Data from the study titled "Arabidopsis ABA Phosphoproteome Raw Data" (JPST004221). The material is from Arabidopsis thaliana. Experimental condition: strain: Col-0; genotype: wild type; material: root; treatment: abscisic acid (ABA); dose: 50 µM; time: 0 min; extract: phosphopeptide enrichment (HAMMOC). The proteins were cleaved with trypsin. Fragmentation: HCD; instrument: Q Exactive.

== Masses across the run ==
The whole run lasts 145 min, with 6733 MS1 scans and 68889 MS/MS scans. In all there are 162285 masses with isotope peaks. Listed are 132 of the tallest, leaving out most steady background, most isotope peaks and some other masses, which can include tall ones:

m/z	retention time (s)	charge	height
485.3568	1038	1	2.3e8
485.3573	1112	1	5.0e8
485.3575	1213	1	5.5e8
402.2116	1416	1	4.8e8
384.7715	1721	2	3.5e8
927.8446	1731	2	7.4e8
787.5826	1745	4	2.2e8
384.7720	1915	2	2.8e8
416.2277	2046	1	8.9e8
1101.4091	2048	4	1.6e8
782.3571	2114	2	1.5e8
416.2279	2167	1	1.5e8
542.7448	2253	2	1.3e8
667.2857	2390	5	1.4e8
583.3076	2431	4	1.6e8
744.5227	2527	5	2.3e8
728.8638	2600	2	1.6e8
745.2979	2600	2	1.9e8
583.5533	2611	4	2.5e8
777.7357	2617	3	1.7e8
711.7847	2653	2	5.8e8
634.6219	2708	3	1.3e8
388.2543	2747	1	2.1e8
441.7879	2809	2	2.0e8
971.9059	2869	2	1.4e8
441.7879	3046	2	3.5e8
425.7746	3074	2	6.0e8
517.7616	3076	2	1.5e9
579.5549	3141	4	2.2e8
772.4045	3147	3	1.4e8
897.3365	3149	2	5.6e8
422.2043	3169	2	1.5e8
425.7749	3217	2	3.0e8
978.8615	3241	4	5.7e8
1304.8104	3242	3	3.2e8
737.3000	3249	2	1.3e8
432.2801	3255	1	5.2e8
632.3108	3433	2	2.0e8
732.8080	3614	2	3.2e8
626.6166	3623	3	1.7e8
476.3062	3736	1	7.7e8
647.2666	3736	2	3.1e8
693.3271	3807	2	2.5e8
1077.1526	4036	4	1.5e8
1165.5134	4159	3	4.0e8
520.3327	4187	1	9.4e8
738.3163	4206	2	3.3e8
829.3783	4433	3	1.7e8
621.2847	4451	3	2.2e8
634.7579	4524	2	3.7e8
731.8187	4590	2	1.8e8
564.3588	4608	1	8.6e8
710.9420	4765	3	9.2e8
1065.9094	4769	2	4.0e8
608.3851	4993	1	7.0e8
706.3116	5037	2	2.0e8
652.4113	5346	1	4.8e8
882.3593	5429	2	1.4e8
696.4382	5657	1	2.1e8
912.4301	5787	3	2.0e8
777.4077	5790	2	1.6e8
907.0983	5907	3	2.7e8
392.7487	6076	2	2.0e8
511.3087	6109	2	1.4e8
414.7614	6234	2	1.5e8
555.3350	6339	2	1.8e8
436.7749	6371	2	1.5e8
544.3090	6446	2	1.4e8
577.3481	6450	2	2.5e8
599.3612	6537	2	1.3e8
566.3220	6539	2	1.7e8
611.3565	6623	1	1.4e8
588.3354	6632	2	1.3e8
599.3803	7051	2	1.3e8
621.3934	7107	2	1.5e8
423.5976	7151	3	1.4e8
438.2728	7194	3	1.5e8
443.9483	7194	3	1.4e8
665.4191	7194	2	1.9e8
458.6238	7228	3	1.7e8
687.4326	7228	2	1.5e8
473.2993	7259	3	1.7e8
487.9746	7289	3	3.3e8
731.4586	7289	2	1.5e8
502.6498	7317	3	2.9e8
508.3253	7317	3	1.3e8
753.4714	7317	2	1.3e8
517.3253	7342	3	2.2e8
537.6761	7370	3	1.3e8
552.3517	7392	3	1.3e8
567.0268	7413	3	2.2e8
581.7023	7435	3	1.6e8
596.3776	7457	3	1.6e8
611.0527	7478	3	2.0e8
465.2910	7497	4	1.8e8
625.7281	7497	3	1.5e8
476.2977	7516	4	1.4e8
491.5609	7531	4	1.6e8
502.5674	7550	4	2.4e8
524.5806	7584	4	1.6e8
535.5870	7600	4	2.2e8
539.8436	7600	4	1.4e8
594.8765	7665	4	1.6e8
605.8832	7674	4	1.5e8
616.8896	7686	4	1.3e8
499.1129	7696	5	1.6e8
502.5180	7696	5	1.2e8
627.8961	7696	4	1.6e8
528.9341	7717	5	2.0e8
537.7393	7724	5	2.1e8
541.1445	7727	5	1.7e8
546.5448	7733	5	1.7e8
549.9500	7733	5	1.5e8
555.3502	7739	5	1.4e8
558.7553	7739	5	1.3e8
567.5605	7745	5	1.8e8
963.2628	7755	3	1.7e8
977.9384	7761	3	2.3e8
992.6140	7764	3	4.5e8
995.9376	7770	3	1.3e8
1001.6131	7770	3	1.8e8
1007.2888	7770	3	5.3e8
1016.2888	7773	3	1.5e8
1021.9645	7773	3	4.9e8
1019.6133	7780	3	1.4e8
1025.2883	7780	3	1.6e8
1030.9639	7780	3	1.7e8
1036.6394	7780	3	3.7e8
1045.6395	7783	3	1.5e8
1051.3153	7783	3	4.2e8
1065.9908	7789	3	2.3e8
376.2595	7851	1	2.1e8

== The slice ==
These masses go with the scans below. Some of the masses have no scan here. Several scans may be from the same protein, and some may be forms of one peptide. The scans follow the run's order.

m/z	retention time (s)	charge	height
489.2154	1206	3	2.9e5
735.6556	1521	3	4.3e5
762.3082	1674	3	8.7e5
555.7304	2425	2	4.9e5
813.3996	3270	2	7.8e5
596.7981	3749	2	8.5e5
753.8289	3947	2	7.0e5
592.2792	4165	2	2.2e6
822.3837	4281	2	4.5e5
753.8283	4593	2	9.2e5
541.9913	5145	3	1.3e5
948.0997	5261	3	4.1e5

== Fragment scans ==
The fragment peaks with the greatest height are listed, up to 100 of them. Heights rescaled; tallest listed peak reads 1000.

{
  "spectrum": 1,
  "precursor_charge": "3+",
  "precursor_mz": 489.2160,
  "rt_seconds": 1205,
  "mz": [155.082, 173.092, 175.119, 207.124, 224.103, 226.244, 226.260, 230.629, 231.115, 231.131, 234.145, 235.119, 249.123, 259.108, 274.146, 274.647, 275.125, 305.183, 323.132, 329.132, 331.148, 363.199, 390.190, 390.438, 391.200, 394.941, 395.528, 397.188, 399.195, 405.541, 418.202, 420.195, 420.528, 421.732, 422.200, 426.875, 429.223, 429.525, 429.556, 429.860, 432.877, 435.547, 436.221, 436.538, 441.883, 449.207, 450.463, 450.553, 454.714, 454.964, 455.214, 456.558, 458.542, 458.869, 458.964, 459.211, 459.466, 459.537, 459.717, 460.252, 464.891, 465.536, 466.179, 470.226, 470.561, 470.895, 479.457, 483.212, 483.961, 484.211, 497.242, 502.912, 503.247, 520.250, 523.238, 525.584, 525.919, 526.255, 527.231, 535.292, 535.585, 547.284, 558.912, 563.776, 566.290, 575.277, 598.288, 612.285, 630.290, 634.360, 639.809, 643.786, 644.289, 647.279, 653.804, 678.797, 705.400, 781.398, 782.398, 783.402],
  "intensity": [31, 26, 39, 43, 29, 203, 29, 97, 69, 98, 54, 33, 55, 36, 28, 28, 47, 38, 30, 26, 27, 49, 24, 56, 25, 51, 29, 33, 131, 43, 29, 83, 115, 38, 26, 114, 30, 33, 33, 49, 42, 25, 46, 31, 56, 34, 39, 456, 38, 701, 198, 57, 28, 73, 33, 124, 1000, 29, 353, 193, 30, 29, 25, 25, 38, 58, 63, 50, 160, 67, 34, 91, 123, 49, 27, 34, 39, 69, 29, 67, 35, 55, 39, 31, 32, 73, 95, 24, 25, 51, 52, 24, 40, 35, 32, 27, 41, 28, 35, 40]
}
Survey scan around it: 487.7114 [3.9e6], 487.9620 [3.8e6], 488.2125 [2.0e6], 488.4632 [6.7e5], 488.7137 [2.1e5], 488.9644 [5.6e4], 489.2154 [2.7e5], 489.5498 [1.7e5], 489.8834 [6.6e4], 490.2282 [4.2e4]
Ion assignments: y2 = 234.145, y3 = 305.183, y4 = 436.221, y5 = 535.292, y6 = 634.360, y7 = 705.400, y8++ = 421.732, y10++ = 563.776, y11++ = 647.279, y12+++ = 465.536, b2 = 173.092, b8++ = 466.179, y11-H3PO4++ = 598.288, b2-H2O = 155.082, precursor-H3PO4+++ = 456.558, precursor-H2O+++ = 483.212
Best candidate: ATS(+79.97)M(+15.99)HHAVVMASK
Confidence in the match: highly likely, 90%
Source protein: ARO3 (At4g36030, A0A178UVG5)

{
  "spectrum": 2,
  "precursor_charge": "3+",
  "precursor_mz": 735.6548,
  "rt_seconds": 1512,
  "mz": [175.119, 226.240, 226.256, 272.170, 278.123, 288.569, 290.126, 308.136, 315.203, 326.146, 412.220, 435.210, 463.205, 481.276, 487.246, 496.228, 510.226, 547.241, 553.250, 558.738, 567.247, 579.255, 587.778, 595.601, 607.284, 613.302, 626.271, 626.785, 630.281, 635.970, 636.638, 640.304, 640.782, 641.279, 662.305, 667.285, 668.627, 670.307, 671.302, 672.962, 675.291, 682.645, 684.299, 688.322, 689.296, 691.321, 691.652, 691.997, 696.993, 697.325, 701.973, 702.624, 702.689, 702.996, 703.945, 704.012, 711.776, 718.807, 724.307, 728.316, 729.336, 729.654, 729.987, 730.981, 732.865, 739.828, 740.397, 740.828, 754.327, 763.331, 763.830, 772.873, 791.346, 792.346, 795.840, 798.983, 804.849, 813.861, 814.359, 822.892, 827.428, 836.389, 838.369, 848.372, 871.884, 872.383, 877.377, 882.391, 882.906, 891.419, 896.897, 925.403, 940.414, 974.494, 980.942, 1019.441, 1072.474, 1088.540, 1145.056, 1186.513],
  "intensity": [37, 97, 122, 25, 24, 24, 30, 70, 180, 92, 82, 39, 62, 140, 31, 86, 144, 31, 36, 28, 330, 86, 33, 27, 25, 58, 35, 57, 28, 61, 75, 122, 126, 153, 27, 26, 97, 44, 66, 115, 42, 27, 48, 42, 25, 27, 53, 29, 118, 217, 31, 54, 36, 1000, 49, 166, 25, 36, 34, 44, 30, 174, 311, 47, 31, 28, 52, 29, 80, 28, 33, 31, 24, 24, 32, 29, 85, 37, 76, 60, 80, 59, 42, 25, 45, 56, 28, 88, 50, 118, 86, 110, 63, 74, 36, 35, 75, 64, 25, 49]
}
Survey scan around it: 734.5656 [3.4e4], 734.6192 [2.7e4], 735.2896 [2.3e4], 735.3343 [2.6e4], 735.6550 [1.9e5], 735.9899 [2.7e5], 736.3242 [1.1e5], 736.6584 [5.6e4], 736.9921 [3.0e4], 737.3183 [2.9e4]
Ion assignments: y3 = 315.203, y5 = 579.255, y8 = 838.369, y9 = 925.403, y10 = 1072.474, y11 = 1186.513, y15++ = 871.884, y16++ = 940.414, y17+++ = 672.962, y18+++ = 701.973, b3 = 326.146, b4 = 463.205, b5 = 626.271, b6 = 754.327, b7 = 882.391, b8 = 1019.441, b8++ = 510.226, b9++ = 567.247, b10++ = 640.782, b11++ = 684.299, b13++ = 763.331, b14++ = 813.861, y5-H3PO4 = 481.276, y8-H3PO4 = 740.397, y9-H3PO4 = 827.428, y10-H3PO4 = 974.494, y11-H3PO4 = 1088.540, y12-H3PO4++ = 613.302, y15-H3PO4++ = 822.892, y16-H3PO4++ = 891.419, b3-H2O = 308.136, b9-NH3++ = 558.738, b11-H2O++ = 675.291, b12-H2O++ = 718.807, b14-H2O++ = 804.849, b16-H3PO4++ = 896.897, b18-H3PO4++ = 980.942, a4 = 435.210, precursor-H3PO4+++ = 702.996, precursor-H2O+++ = 729.654, precursor-NH3+++ = 729.987, b10++ 13C = 641.279, b13++ 13C = 763.830, y15++ 13C = 872.383
Best candidate: TSHHYQQHNFSSATPS(+79.97)PAK
Confidence in the match: almost certain, 98%
Source protein: Protein IQ-DOMAIN 17 (IQD17, F4JHN2)

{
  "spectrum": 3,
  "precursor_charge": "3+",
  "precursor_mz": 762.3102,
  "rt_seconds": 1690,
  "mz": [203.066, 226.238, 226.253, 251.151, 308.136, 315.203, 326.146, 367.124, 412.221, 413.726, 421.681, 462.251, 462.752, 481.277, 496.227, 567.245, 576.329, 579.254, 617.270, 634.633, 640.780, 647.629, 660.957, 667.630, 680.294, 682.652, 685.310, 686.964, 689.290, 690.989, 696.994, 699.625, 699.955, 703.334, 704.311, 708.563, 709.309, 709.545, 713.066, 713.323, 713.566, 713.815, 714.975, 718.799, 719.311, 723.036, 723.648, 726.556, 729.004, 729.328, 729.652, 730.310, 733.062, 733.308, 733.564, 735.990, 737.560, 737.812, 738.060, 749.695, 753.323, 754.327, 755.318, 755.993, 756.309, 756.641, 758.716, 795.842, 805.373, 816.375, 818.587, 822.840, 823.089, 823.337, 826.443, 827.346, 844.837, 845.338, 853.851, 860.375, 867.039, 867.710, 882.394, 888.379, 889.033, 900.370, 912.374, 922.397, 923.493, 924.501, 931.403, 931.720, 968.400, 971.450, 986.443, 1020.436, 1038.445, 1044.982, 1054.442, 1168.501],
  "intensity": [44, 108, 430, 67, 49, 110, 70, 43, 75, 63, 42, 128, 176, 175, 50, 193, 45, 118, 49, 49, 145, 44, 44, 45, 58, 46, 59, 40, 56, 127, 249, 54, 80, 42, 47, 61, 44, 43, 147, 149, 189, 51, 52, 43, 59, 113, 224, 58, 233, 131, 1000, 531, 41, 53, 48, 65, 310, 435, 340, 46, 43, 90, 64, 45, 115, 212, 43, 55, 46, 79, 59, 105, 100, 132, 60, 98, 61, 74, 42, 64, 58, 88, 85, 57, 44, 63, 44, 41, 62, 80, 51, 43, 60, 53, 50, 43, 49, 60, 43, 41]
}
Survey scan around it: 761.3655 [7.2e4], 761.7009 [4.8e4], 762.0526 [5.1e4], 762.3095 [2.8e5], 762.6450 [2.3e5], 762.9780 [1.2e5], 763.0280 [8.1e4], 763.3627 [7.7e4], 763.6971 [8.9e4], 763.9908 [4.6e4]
Ion assignments: y3 = 315.203, y5 = 579.254, y6 = 680.294, b3 = 326.146, b6 = 754.327, b7 = 882.394, b9++ = 567.245, b10++ = 640.780, y5-H3PO4 = 481.277, y11-H3PO4 = 1168.501, y16-H3PO4++ = 931.403, b3-H2O = 308.136, b14-H2O++ = 844.837, precursor-H3PO4+++ = 729.652, precursor-H2O+++ = 756.309, precursor-NH3+++ = 756.641, b14-H2O++ 13C = 845.338
Best candidate: TSHHYQQHNFSS(+79.97)ATPS(+79.97)PAK
Confidence in the match: about even, 50%
Competing matches: TSHHYQQHNFS(+79.97)SATPS(+79.97)PAK (less likely, 30%); TSHHYQQHNFSSAT(+79.97)PS(+79.97)PAK (less likely, 15%)
The peaks do not settle the modification site.
Source protein: Protein IQ-DOMAIN 17 (IQD17, F4JHN2)

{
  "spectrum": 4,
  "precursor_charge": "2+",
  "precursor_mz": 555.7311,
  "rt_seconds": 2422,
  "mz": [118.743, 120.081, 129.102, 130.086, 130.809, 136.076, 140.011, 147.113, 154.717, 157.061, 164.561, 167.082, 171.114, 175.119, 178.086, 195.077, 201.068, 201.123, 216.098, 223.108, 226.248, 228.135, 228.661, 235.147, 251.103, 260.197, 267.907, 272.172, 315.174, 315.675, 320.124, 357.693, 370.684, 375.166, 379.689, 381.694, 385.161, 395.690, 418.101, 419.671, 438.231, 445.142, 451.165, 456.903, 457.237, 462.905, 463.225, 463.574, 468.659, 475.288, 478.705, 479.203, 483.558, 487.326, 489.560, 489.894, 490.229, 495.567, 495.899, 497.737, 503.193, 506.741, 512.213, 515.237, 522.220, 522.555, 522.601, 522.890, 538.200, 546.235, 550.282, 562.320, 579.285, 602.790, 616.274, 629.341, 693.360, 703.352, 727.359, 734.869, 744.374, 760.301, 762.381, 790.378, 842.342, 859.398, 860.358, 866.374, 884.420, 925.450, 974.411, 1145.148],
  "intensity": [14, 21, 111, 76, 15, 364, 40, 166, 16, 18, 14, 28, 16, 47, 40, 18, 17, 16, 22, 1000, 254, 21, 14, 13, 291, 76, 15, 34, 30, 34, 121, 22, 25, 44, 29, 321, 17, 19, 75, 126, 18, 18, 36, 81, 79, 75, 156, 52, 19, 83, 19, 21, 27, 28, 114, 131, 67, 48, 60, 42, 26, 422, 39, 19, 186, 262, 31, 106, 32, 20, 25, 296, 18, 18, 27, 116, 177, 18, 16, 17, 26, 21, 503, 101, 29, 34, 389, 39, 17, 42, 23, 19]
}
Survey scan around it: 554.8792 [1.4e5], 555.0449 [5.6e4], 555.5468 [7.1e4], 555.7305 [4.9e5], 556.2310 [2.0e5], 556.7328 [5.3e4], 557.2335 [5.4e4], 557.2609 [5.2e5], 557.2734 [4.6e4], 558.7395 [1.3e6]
Ion assignments: y1 = 147.113, y2 = 260.197, y4 = 475.288, y5 = 562.320, y6 = 693.360, y7 = 860.358, y8++ = 512.213, b2 = 251.103, b3 = 418.101, y1-H2O = 129.102, y1-NH3 = 130.086, y7-H3PO4 = 762.381, y7-H2O = 842.342, y7-H3PO4++ = 381.694, y8-H3PO4 = 925.450, y8-H3PO4++ = 463.225, b3-H3PO4 = 320.124, b4-H3PO4 = 451.165, b5-H3PO4 = 538.200, b8-H3PO4 = 866.374, a2 = 223.108, precursor-H3PO4++ = 506.741, SQ internal = 216.098, imm. Y = 136.076
Best candidate: SYS(+79.97)MSSQIK
Confidence in the match: almost certain, 99%
Source protein: ARO3 (At4g36030, A0A178UVG5)

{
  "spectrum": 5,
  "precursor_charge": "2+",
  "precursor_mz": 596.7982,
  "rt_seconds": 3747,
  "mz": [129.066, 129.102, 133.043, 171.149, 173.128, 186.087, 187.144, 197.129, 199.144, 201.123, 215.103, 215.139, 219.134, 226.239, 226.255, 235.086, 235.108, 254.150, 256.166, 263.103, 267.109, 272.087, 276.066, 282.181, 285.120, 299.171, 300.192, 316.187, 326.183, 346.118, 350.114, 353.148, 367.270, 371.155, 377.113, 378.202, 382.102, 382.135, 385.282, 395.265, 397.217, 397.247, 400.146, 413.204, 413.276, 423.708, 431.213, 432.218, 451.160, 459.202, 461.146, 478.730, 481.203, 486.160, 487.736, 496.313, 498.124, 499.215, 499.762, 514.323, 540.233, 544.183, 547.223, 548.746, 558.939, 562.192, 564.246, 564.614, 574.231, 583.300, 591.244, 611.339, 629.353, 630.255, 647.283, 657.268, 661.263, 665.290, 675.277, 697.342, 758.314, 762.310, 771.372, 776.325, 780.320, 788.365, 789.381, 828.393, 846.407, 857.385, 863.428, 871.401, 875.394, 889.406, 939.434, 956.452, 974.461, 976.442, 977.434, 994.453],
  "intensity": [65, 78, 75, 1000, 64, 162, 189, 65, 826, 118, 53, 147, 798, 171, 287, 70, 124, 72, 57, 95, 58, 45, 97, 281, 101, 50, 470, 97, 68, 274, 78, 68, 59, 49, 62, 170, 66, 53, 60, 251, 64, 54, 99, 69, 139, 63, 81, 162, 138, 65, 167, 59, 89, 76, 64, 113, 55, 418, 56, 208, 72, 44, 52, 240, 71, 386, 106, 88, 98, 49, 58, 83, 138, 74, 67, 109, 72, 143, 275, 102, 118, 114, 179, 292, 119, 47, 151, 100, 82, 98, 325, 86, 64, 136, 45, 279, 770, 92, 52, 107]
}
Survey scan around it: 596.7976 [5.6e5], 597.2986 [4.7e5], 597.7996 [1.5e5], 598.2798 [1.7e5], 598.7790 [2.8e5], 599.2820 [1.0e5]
Ion assignments: y2 = 219.134, y5 = 564.246, y7 = 780.320, y9 = 994.453, b2 = 199.144, b3 = 300.192, b4 = 413.276, b5 = 514.323, b6 = 629.353, b7 = 789.381, b8 = 846.407, b9 = 974.461, y2-H2O = 201.123, y5-NH3 = 547.223, y6-H2O = 661.263, y7-H2O = 762.310, y8-H2O = 875.394, y9-H2O = 976.442, y9-NH3 = 977.434, b3-H2O = 282.181, b4-H2O = 395.265, b5-H2O = 496.313, b6-H2O = 611.339, b7-H2O = 771.372, b8-H2O = 828.393, b9-H2O = 956.452, a2 = 171.149, a4 = 385.282, GQ internal = 186.087, TI-CO internal = 187.144, TI-H2O internal = 197.129, TI internal = 215.139, DC(+57.02) internal = 276.066, GQL internal = 299.171, TIT internal = 316.187, C(+57.02)GQ internal = 346.118, TDC(+57.02) internal = 377.113, TITD internal = 431.213, C(+57.02)GQL internal = 459.202, DC(+57.02)GQ internal = 461.146, imm. C(cam) = 133.043
Best candidate: VVTITDC(+57.02)GQLS
Confidence in the match: almost certain, 99%
Source protein: Peptidyl-prolyl cis-trans isomerase CYP18-4 (CYP18-4, Q42406)

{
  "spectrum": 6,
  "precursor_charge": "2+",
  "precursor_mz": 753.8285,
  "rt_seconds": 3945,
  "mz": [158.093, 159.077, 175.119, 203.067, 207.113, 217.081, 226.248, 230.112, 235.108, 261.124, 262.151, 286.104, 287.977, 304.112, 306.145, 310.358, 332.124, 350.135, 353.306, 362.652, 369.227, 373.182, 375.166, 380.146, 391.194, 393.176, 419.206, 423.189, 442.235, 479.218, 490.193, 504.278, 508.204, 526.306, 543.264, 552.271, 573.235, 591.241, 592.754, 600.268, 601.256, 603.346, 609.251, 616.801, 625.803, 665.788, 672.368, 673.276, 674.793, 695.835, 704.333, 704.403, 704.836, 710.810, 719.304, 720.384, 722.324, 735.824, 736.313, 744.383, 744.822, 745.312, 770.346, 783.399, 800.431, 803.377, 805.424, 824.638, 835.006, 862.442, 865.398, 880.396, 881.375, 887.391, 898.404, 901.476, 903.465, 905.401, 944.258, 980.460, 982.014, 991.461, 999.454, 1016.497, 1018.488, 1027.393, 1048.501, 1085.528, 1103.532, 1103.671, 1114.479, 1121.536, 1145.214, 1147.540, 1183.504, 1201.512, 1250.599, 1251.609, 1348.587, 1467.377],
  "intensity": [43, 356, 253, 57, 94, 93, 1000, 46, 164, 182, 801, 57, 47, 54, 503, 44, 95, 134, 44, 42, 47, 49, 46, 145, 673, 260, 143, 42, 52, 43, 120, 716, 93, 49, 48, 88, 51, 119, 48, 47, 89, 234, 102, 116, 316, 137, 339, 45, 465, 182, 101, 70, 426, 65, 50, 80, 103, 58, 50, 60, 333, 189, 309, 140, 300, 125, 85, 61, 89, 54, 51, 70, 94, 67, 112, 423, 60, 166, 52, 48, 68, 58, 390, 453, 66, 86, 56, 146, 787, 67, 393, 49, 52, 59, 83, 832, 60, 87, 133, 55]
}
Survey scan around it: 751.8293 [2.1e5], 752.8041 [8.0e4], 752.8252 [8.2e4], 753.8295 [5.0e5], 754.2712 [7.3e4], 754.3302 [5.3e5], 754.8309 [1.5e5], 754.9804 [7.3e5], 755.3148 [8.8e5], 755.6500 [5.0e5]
Ion assignments: y1 = 175.119, y2 = 262.151, y3 = 391.194, y4 = 504.278, y5 = 603.346, y6 = 770.346, y7 = 898.404, y8 = 999.454, y9 = 1114.479, y10 = 1201.512, y10++ = 601.256, y11 = 1348.587, y11++ = 674.793, b2 = 159.077, b3 = 306.145, b4 = 393.176, b5 = 508.204, b6 = 609.251, y1-NH3 = 158.093, y3-H2O = 373.182, y6-H3PO4 = 672.368, y7-H3PO4 = 800.431, y7-H2O = 880.396, y7-NH3 = 881.375, y8-H3PO4 = 901.476, y9-H3PO4 = 1016.497, y10-H3PO4 = 1103.532, y10-H2O = 1183.504, y10-H3PO4++ = 552.271, y11-H3PO4 = 1250.599, y11-H3PO4++ = 625.803, y11-H2O++ = 665.788, b4-H2O = 375.166, b5-H2O = 490.193, b6-H2O = 591.241, b7-H2O = 719.304, b9-H3PO4 = 905.401, b10-H3PO4 = 1018.488, precursor-H3PO4++ = 704.836, precursor-H2O++ = 744.822, precursor-NH3++ = 745.312, SD internal = 203.067, FS-CO internal = 207.113, DT internal = 217.081, TQ internal = 230.112, FS internal = 235.108, SDT-H2O internal = 286.104, SDT internal = 304.112, FSD-H2O internal = 332.124, FSD internal = 350.135, y11-H3PO4 13C = 1251.609
Best candidate: SAFSDTQS(+79.97)VLESR
Confidence in the match: almost certain, 99%
Source protein: Protein IQ-DOMAIN 17 (IQD17, F4JHN2)

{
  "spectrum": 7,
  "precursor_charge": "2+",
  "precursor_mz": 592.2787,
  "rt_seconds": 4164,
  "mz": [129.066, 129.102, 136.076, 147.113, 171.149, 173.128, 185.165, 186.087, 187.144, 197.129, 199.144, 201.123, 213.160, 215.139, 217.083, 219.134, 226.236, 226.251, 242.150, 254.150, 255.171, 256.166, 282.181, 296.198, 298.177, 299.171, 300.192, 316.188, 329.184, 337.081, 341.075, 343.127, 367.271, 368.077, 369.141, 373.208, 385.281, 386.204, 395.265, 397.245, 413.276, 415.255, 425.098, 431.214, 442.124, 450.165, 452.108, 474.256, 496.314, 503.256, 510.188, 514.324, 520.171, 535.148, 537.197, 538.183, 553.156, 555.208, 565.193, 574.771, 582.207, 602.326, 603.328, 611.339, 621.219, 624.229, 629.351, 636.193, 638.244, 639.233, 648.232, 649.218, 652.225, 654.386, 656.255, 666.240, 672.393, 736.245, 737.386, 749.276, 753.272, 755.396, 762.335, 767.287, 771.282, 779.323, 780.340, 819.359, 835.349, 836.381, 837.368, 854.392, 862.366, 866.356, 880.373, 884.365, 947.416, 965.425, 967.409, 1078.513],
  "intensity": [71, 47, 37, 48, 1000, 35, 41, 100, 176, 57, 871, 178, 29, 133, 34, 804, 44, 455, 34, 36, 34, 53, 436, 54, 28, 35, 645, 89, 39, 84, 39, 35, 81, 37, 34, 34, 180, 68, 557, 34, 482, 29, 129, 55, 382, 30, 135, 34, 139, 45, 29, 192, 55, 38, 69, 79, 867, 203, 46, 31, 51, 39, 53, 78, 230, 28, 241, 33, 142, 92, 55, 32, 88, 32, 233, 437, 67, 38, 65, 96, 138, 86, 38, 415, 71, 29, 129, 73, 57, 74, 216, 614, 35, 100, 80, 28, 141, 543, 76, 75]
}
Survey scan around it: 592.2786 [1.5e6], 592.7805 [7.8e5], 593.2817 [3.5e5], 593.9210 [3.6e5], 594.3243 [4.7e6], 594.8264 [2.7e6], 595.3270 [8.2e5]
Relative to scan 5, this peptide measures about 9.04 Da lighter. The peaks in common include that scan's b2, b3, b4, b5, b6 and y2. Moved by the same mass: scan 5's b7 to 780.340, b8 to 837.368, b9 to 965.425, y5 to 555.208, y7 to 771.282.
Ion assignments: y2 = 219.134, y5 = 555.208, y7 = 771.282, y8 = 884.365, b2 = 199.144, b3 = 300.192, b4 = 413.276, b5 = 514.324, b6 = 629.351, b7 = 780.340, b8 = 837.368, b9 = 965.425, b10 = 1078.513, y2-H2O = 201.123, y3-H2O = 329.184, y4-H2O = 386.204, y5-H2O = 537.197, y5-NH3 = 538.183, y6-H2O = 652.225, y7-H2O = 753.272, y8-H2O = 866.356, y9-H2O = 967.409, b3-H2O = 282.181, b4-H2O = 395.265, b5-H2O = 496.314, b6-H2O = 611.339, b7-H2O = 762.335, b8-H2O = 819.359, b9-H2O = 947.416, a2 = 171.149, a4 = 385.281, GQ internal = 186.087, TI-CO internal = 187.144, TI-H2O internal = 197.129, TI internal = 215.139, TD internal = 217.083, QL internal = 242.150, TIT-H2O internal = 298.177, GQL internal = 299.171, TIT internal = 316.188, C(+47.98)GQ internal = 337.081, TDC(+47.98) internal = 368.077, VTIT internal = 415.255, TDC(+47.98)G internal = 425.098, TITD internal = 431.214, C(+47.98)GQL internal = 450.165, DC(+47.98)GQ internal = 452.108
Best candidate: VVTITDC(+47.98)GQLS
Confidence in the match: highly likely, 90%
Source protein: Peptidyl-prolyl cis-trans isomerase CYP18-4 (CYP18-4, Q42406)

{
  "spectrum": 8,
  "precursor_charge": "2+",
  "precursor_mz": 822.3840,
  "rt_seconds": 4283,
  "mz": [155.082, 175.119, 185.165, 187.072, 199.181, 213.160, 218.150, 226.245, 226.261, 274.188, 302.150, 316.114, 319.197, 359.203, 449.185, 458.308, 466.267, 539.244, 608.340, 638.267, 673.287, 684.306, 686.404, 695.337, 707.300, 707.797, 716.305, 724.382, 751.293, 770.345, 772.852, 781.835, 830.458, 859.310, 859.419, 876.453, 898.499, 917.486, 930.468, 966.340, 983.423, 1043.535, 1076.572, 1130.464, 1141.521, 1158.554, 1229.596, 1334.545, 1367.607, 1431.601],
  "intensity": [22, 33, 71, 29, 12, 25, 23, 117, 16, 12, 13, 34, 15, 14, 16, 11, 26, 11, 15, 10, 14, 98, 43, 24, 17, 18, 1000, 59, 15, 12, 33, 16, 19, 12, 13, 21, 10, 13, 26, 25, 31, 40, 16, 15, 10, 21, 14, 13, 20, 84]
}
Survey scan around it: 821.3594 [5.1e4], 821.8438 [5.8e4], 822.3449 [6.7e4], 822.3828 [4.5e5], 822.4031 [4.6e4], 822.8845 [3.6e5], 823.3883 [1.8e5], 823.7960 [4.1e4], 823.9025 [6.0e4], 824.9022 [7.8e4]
Ion assignments: y2 = 218.150, y3 = 319.197, y4 = 466.267, y7 = 695.337, y9 = 983.423, y10 = 1130.464, y12 = 1334.545, y13 = 1431.601, y13++ = 716.305, y14++ = 772.852, b2 = 213.160, y13-CH4SO = 1367.607, y13-CH4SO++ = 684.306, y13-H2O++ = 707.300, y13-NH3++ = 707.797, a2 = 185.165, PG internal = 155.082, PGF internal = 302.150, PGFM(+15.99) internal = 449.185
Best candidate: VIPGFM(+15.99)C(+57.02)QGGDFTAK
Confidence in the match: almost certain, 99%
Source protein: Peptidyl-prolyl cis-trans isomerase CYP18-4 (CYP18-4, Q42406)

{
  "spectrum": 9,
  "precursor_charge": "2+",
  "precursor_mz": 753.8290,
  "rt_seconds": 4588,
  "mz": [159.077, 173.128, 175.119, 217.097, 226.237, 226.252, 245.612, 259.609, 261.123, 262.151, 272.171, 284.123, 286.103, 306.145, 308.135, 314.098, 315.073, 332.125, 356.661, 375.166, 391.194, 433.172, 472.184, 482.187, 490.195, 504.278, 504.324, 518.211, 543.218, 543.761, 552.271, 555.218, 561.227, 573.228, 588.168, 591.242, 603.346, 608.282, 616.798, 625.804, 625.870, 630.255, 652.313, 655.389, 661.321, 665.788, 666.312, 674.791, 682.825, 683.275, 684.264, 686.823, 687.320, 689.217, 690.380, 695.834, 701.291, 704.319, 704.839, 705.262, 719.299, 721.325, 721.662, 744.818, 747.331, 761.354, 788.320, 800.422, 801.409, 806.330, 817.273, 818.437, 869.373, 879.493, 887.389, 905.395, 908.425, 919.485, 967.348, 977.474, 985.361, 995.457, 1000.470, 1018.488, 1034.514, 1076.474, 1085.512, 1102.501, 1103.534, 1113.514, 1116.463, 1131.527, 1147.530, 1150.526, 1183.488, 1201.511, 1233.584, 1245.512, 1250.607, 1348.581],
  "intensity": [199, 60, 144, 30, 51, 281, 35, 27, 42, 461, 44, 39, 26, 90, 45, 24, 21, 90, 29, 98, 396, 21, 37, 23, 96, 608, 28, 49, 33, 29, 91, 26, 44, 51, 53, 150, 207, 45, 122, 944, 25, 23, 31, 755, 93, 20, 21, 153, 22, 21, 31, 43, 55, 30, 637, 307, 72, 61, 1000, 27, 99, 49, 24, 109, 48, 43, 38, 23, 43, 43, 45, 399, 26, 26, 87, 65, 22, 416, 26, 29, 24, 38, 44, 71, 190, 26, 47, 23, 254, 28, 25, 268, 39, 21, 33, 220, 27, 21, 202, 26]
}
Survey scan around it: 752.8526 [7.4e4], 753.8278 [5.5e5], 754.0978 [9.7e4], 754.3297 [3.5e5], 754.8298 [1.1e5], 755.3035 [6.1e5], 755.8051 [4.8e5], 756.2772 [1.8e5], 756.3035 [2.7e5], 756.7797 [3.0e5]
The same precursor as scan 6, but 11 min later. A modification may sit on another residue here, which would move the fragments between the two sites. The peaks in common include that scan's y1, y2, y3, y4, y5, y10, y11 and y11++.
Ion assignments: y1 = 175.119, y2 = 262.151, y3 = 391.194, y4 = 504.278, y5 = 603.346, y6 = 690.380, y7 = 818.437, y8 = 919.485, y9 = 1034.514, y10 = 1201.511, y11 = 1348.581, y11++ = 674.791, b2 = 159.077, b3 = 306.145, b5 = 588.168, b6 = 689.217, b7 = 817.273, b10 = 1116.463, b11 = 1245.512, y7-H2O = 800.422, y7-NH3 = 801.409, y10-H3PO4 = 1103.534, y10-H3PO4++ = 552.271, y11-H3PO4 = 1250.607, y11-H3PO4++ = 625.804, y11-H2O++ = 665.788, y12-H3PO4++ = 661.321, b4-H3PO4 = 375.166, b5-H3PO4 = 490.195, b6-H3PO4 = 591.242, b7-H3PO4 = 719.299, b8-H3PO4 = 806.330, b9-H3PO4 = 905.395, b9-H2O = 985.361, b10-H3PO4 = 1018.488, b11-H3PO4 = 1147.530, precursor-H3PO4++ = 704.839, precursor-H2O++ = 744.818, FS(+79.97) internal = 315.073
Best candidate: SAFS(+79.97)DTQSVLESR
Confidence in the match: almost certain, 99%
Source protein: Protein IQ-DOMAIN 17 (IQD17, F4JHN2)

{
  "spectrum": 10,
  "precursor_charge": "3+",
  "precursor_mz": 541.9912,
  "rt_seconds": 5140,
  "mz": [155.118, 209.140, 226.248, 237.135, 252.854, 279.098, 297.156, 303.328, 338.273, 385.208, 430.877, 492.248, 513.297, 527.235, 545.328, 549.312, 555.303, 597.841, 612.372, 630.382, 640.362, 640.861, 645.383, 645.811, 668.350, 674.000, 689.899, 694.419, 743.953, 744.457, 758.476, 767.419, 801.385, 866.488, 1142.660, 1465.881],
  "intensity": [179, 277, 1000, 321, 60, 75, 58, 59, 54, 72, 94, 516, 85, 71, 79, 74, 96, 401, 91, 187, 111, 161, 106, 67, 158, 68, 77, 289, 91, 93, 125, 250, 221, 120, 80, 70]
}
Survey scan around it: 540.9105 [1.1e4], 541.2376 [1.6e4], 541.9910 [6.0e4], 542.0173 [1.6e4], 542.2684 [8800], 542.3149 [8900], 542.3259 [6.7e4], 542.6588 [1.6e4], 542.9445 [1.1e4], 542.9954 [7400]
Ion assignments: y6 = 630.382, y7 = 758.476, y13++ = 694.419, y14++ = 743.953, b2 = 237.135, b6 = 668.350, b7 = 767.419, b8 = 866.488, b12++ = 640.362, b13++ = 689.899, y6-H2O = 612.372, a2 = 209.140, GLDV internal = 385.208, b12++ 13C = 640.861, y14++ 13C = 744.457
Best candidate: HVVFGQVVKGLDVVK
Confidence in the match: almost certain, 99%
Source protein: Peptidyl-prolyl cis-trans isomerase CYP18-4 (CYP18-4, Q42406)

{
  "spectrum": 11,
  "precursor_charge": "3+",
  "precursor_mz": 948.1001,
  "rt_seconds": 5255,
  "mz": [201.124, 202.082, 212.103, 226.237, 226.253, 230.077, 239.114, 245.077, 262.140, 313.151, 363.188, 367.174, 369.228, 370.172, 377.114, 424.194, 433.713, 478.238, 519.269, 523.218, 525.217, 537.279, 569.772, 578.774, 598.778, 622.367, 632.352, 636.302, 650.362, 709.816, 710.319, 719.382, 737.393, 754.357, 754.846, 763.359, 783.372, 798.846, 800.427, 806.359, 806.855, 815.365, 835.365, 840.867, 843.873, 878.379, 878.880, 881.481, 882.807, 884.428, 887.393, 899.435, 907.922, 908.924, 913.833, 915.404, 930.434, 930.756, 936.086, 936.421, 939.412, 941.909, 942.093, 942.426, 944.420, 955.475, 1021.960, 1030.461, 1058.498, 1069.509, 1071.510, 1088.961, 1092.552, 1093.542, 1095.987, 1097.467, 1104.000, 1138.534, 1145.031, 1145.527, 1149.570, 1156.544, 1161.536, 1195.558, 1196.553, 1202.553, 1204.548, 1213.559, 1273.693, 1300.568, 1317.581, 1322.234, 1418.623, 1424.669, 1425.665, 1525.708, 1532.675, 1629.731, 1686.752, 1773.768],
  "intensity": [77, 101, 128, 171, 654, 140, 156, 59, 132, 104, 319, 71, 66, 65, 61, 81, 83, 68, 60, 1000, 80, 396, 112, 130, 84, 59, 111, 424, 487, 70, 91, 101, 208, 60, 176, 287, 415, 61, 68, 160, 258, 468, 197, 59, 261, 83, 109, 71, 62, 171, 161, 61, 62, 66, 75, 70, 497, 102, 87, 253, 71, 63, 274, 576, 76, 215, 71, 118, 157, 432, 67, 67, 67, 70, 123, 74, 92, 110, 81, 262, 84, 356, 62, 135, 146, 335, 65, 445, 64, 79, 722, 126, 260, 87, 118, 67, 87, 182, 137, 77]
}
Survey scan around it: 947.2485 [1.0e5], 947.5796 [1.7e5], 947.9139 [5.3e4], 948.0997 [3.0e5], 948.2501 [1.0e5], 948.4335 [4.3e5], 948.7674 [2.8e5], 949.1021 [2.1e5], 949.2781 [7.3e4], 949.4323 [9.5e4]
Ion assignments: y2 = 262.140, y3 = 363.188, y4 = 523.218, y5 = 636.302, y6 = 783.372, y7 = 930.434, y8 = 1058.498, y9 = 1145.527, y10 = 1202.553, y11 = 1317.581, y12 = 1418.623, y12++ = 709.816, y13 = 1532.675, y14 = 1629.731, y14++ = 815.365, y15 = 1686.752, y15++ = 843.873, y16 = 1773.768, y16++ = 887.393, y17++ = 944.420, b2 = 239.114, b4 = 367.174, b5 = 424.194, b6 = 537.279, b7 = 650.362, b8 = 737.393, b9 = 884.428, b10 = 955.475, b10++ = 478.238, b11 = 1069.509, b12 = 1156.544, b12++ = 578.774, b13 = 1213.559, b15 = 1424.669, b16 = 1525.708, b16++ = 763.359, b21++ = 1030.461, b22++ = 1104.000, y14-H2O++ = 806.359, y14-NH3++ = 806.855, y15-NH3++ = 835.365, y16-H2O++ = 878.379, y16-NH3++ = 878.880, b6-H2O = 519.269, b7-H2O = 632.352, b8-H2O = 719.382, b9-H2O++ = 433.713, b12-H2O = 1138.534, b12-H2O++ = 569.772, b13-CH4SO = 1149.570, b13-H2O = 1195.558, b13-NH3++ = 598.778, b16-H2O++ = 754.357, b16-NH3++ = 754.846, b18-NH3++ = 840.867, b21-NH3++ = 1021.960, a7 = 622.367, precursor-H2O+++ = 942.093, precursor-NH3+++ = 942.426, LS internal = 201.124, NS internal = 202.082, PN internal = 212.103, PNT internal = 313.151, GPNT internal = 370.172, C(+57.02)TD internal = 377.114, y12++ 13C = 710.319, b13-H2O 13C = 1196.553, b15 13C = 1425.665
Best candidate: HTGAGILSM(+15.99)ANSGPNTN(+0.98)GSQFFIC(+57.02)TDK
Confidence in the match: almost certain, 99%
Source protein: Peptidyl-prolyl cis-trans isomerase CYP18-4 (CYP18-4, Q42406)

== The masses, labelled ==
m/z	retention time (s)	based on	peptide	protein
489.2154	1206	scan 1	ATS(+79.97)M(+15.99)HHAVVMASK	ARO3 (A0A178UVG5)
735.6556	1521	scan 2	TSHHYQQHNFSSATPS(+79.97)PAK	IQD17
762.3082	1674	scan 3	TSHHYQQHNFSS(+79.97)ATPS(+79.97)PAK (site uncertain)	IQD17
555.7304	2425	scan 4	SYS(+79.97)MSSQIK	ARO3 (A0A178UVG5)
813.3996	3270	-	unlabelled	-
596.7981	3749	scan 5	VVTITDC(+57.02)GQLS	CYP18-4
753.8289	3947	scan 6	SAFSDTQS(+79.97)VLESR	IQD17
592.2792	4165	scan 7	VVTITDC(+47.98)GQLS	CYP18-4
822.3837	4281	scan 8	VIPGFM(+15.99)C(+57.02)QGGDFTAK	CYP18-4
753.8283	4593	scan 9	SAFS(+79.97)DTQSVLESR	IQD17
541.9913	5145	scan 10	HVVFGQVVKGLDVVK	CYP18-4
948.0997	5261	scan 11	HTGAGILSM(+15.99)ANSGPNTN(+0.98)GSQFFIC(+57.02)TDK	CYP18-4

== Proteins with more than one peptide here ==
- Scans 1 and 4: 2 peptides of ARO3 (At4g36030, A0A178UVG5). These scans cover residues 302-314 and 386-394 of its 670 residues.
- Scans 2, 3, 6 and 9: 2 peptides of Protein IQ-DOMAIN 17 (IQD17, F4JHN2). These scans cover residues 205-217 and 356-374 of its 534 residues.
- Scans 5, 7, 8, 10 and 11: 4 peptides of Peptidyl-prolyl cis-trans isomerase CYP18-4 (CYP18-4, Q42406). These scans cover residues 63-77, 99-125, 133-147 and 162-172 of its 172 residues.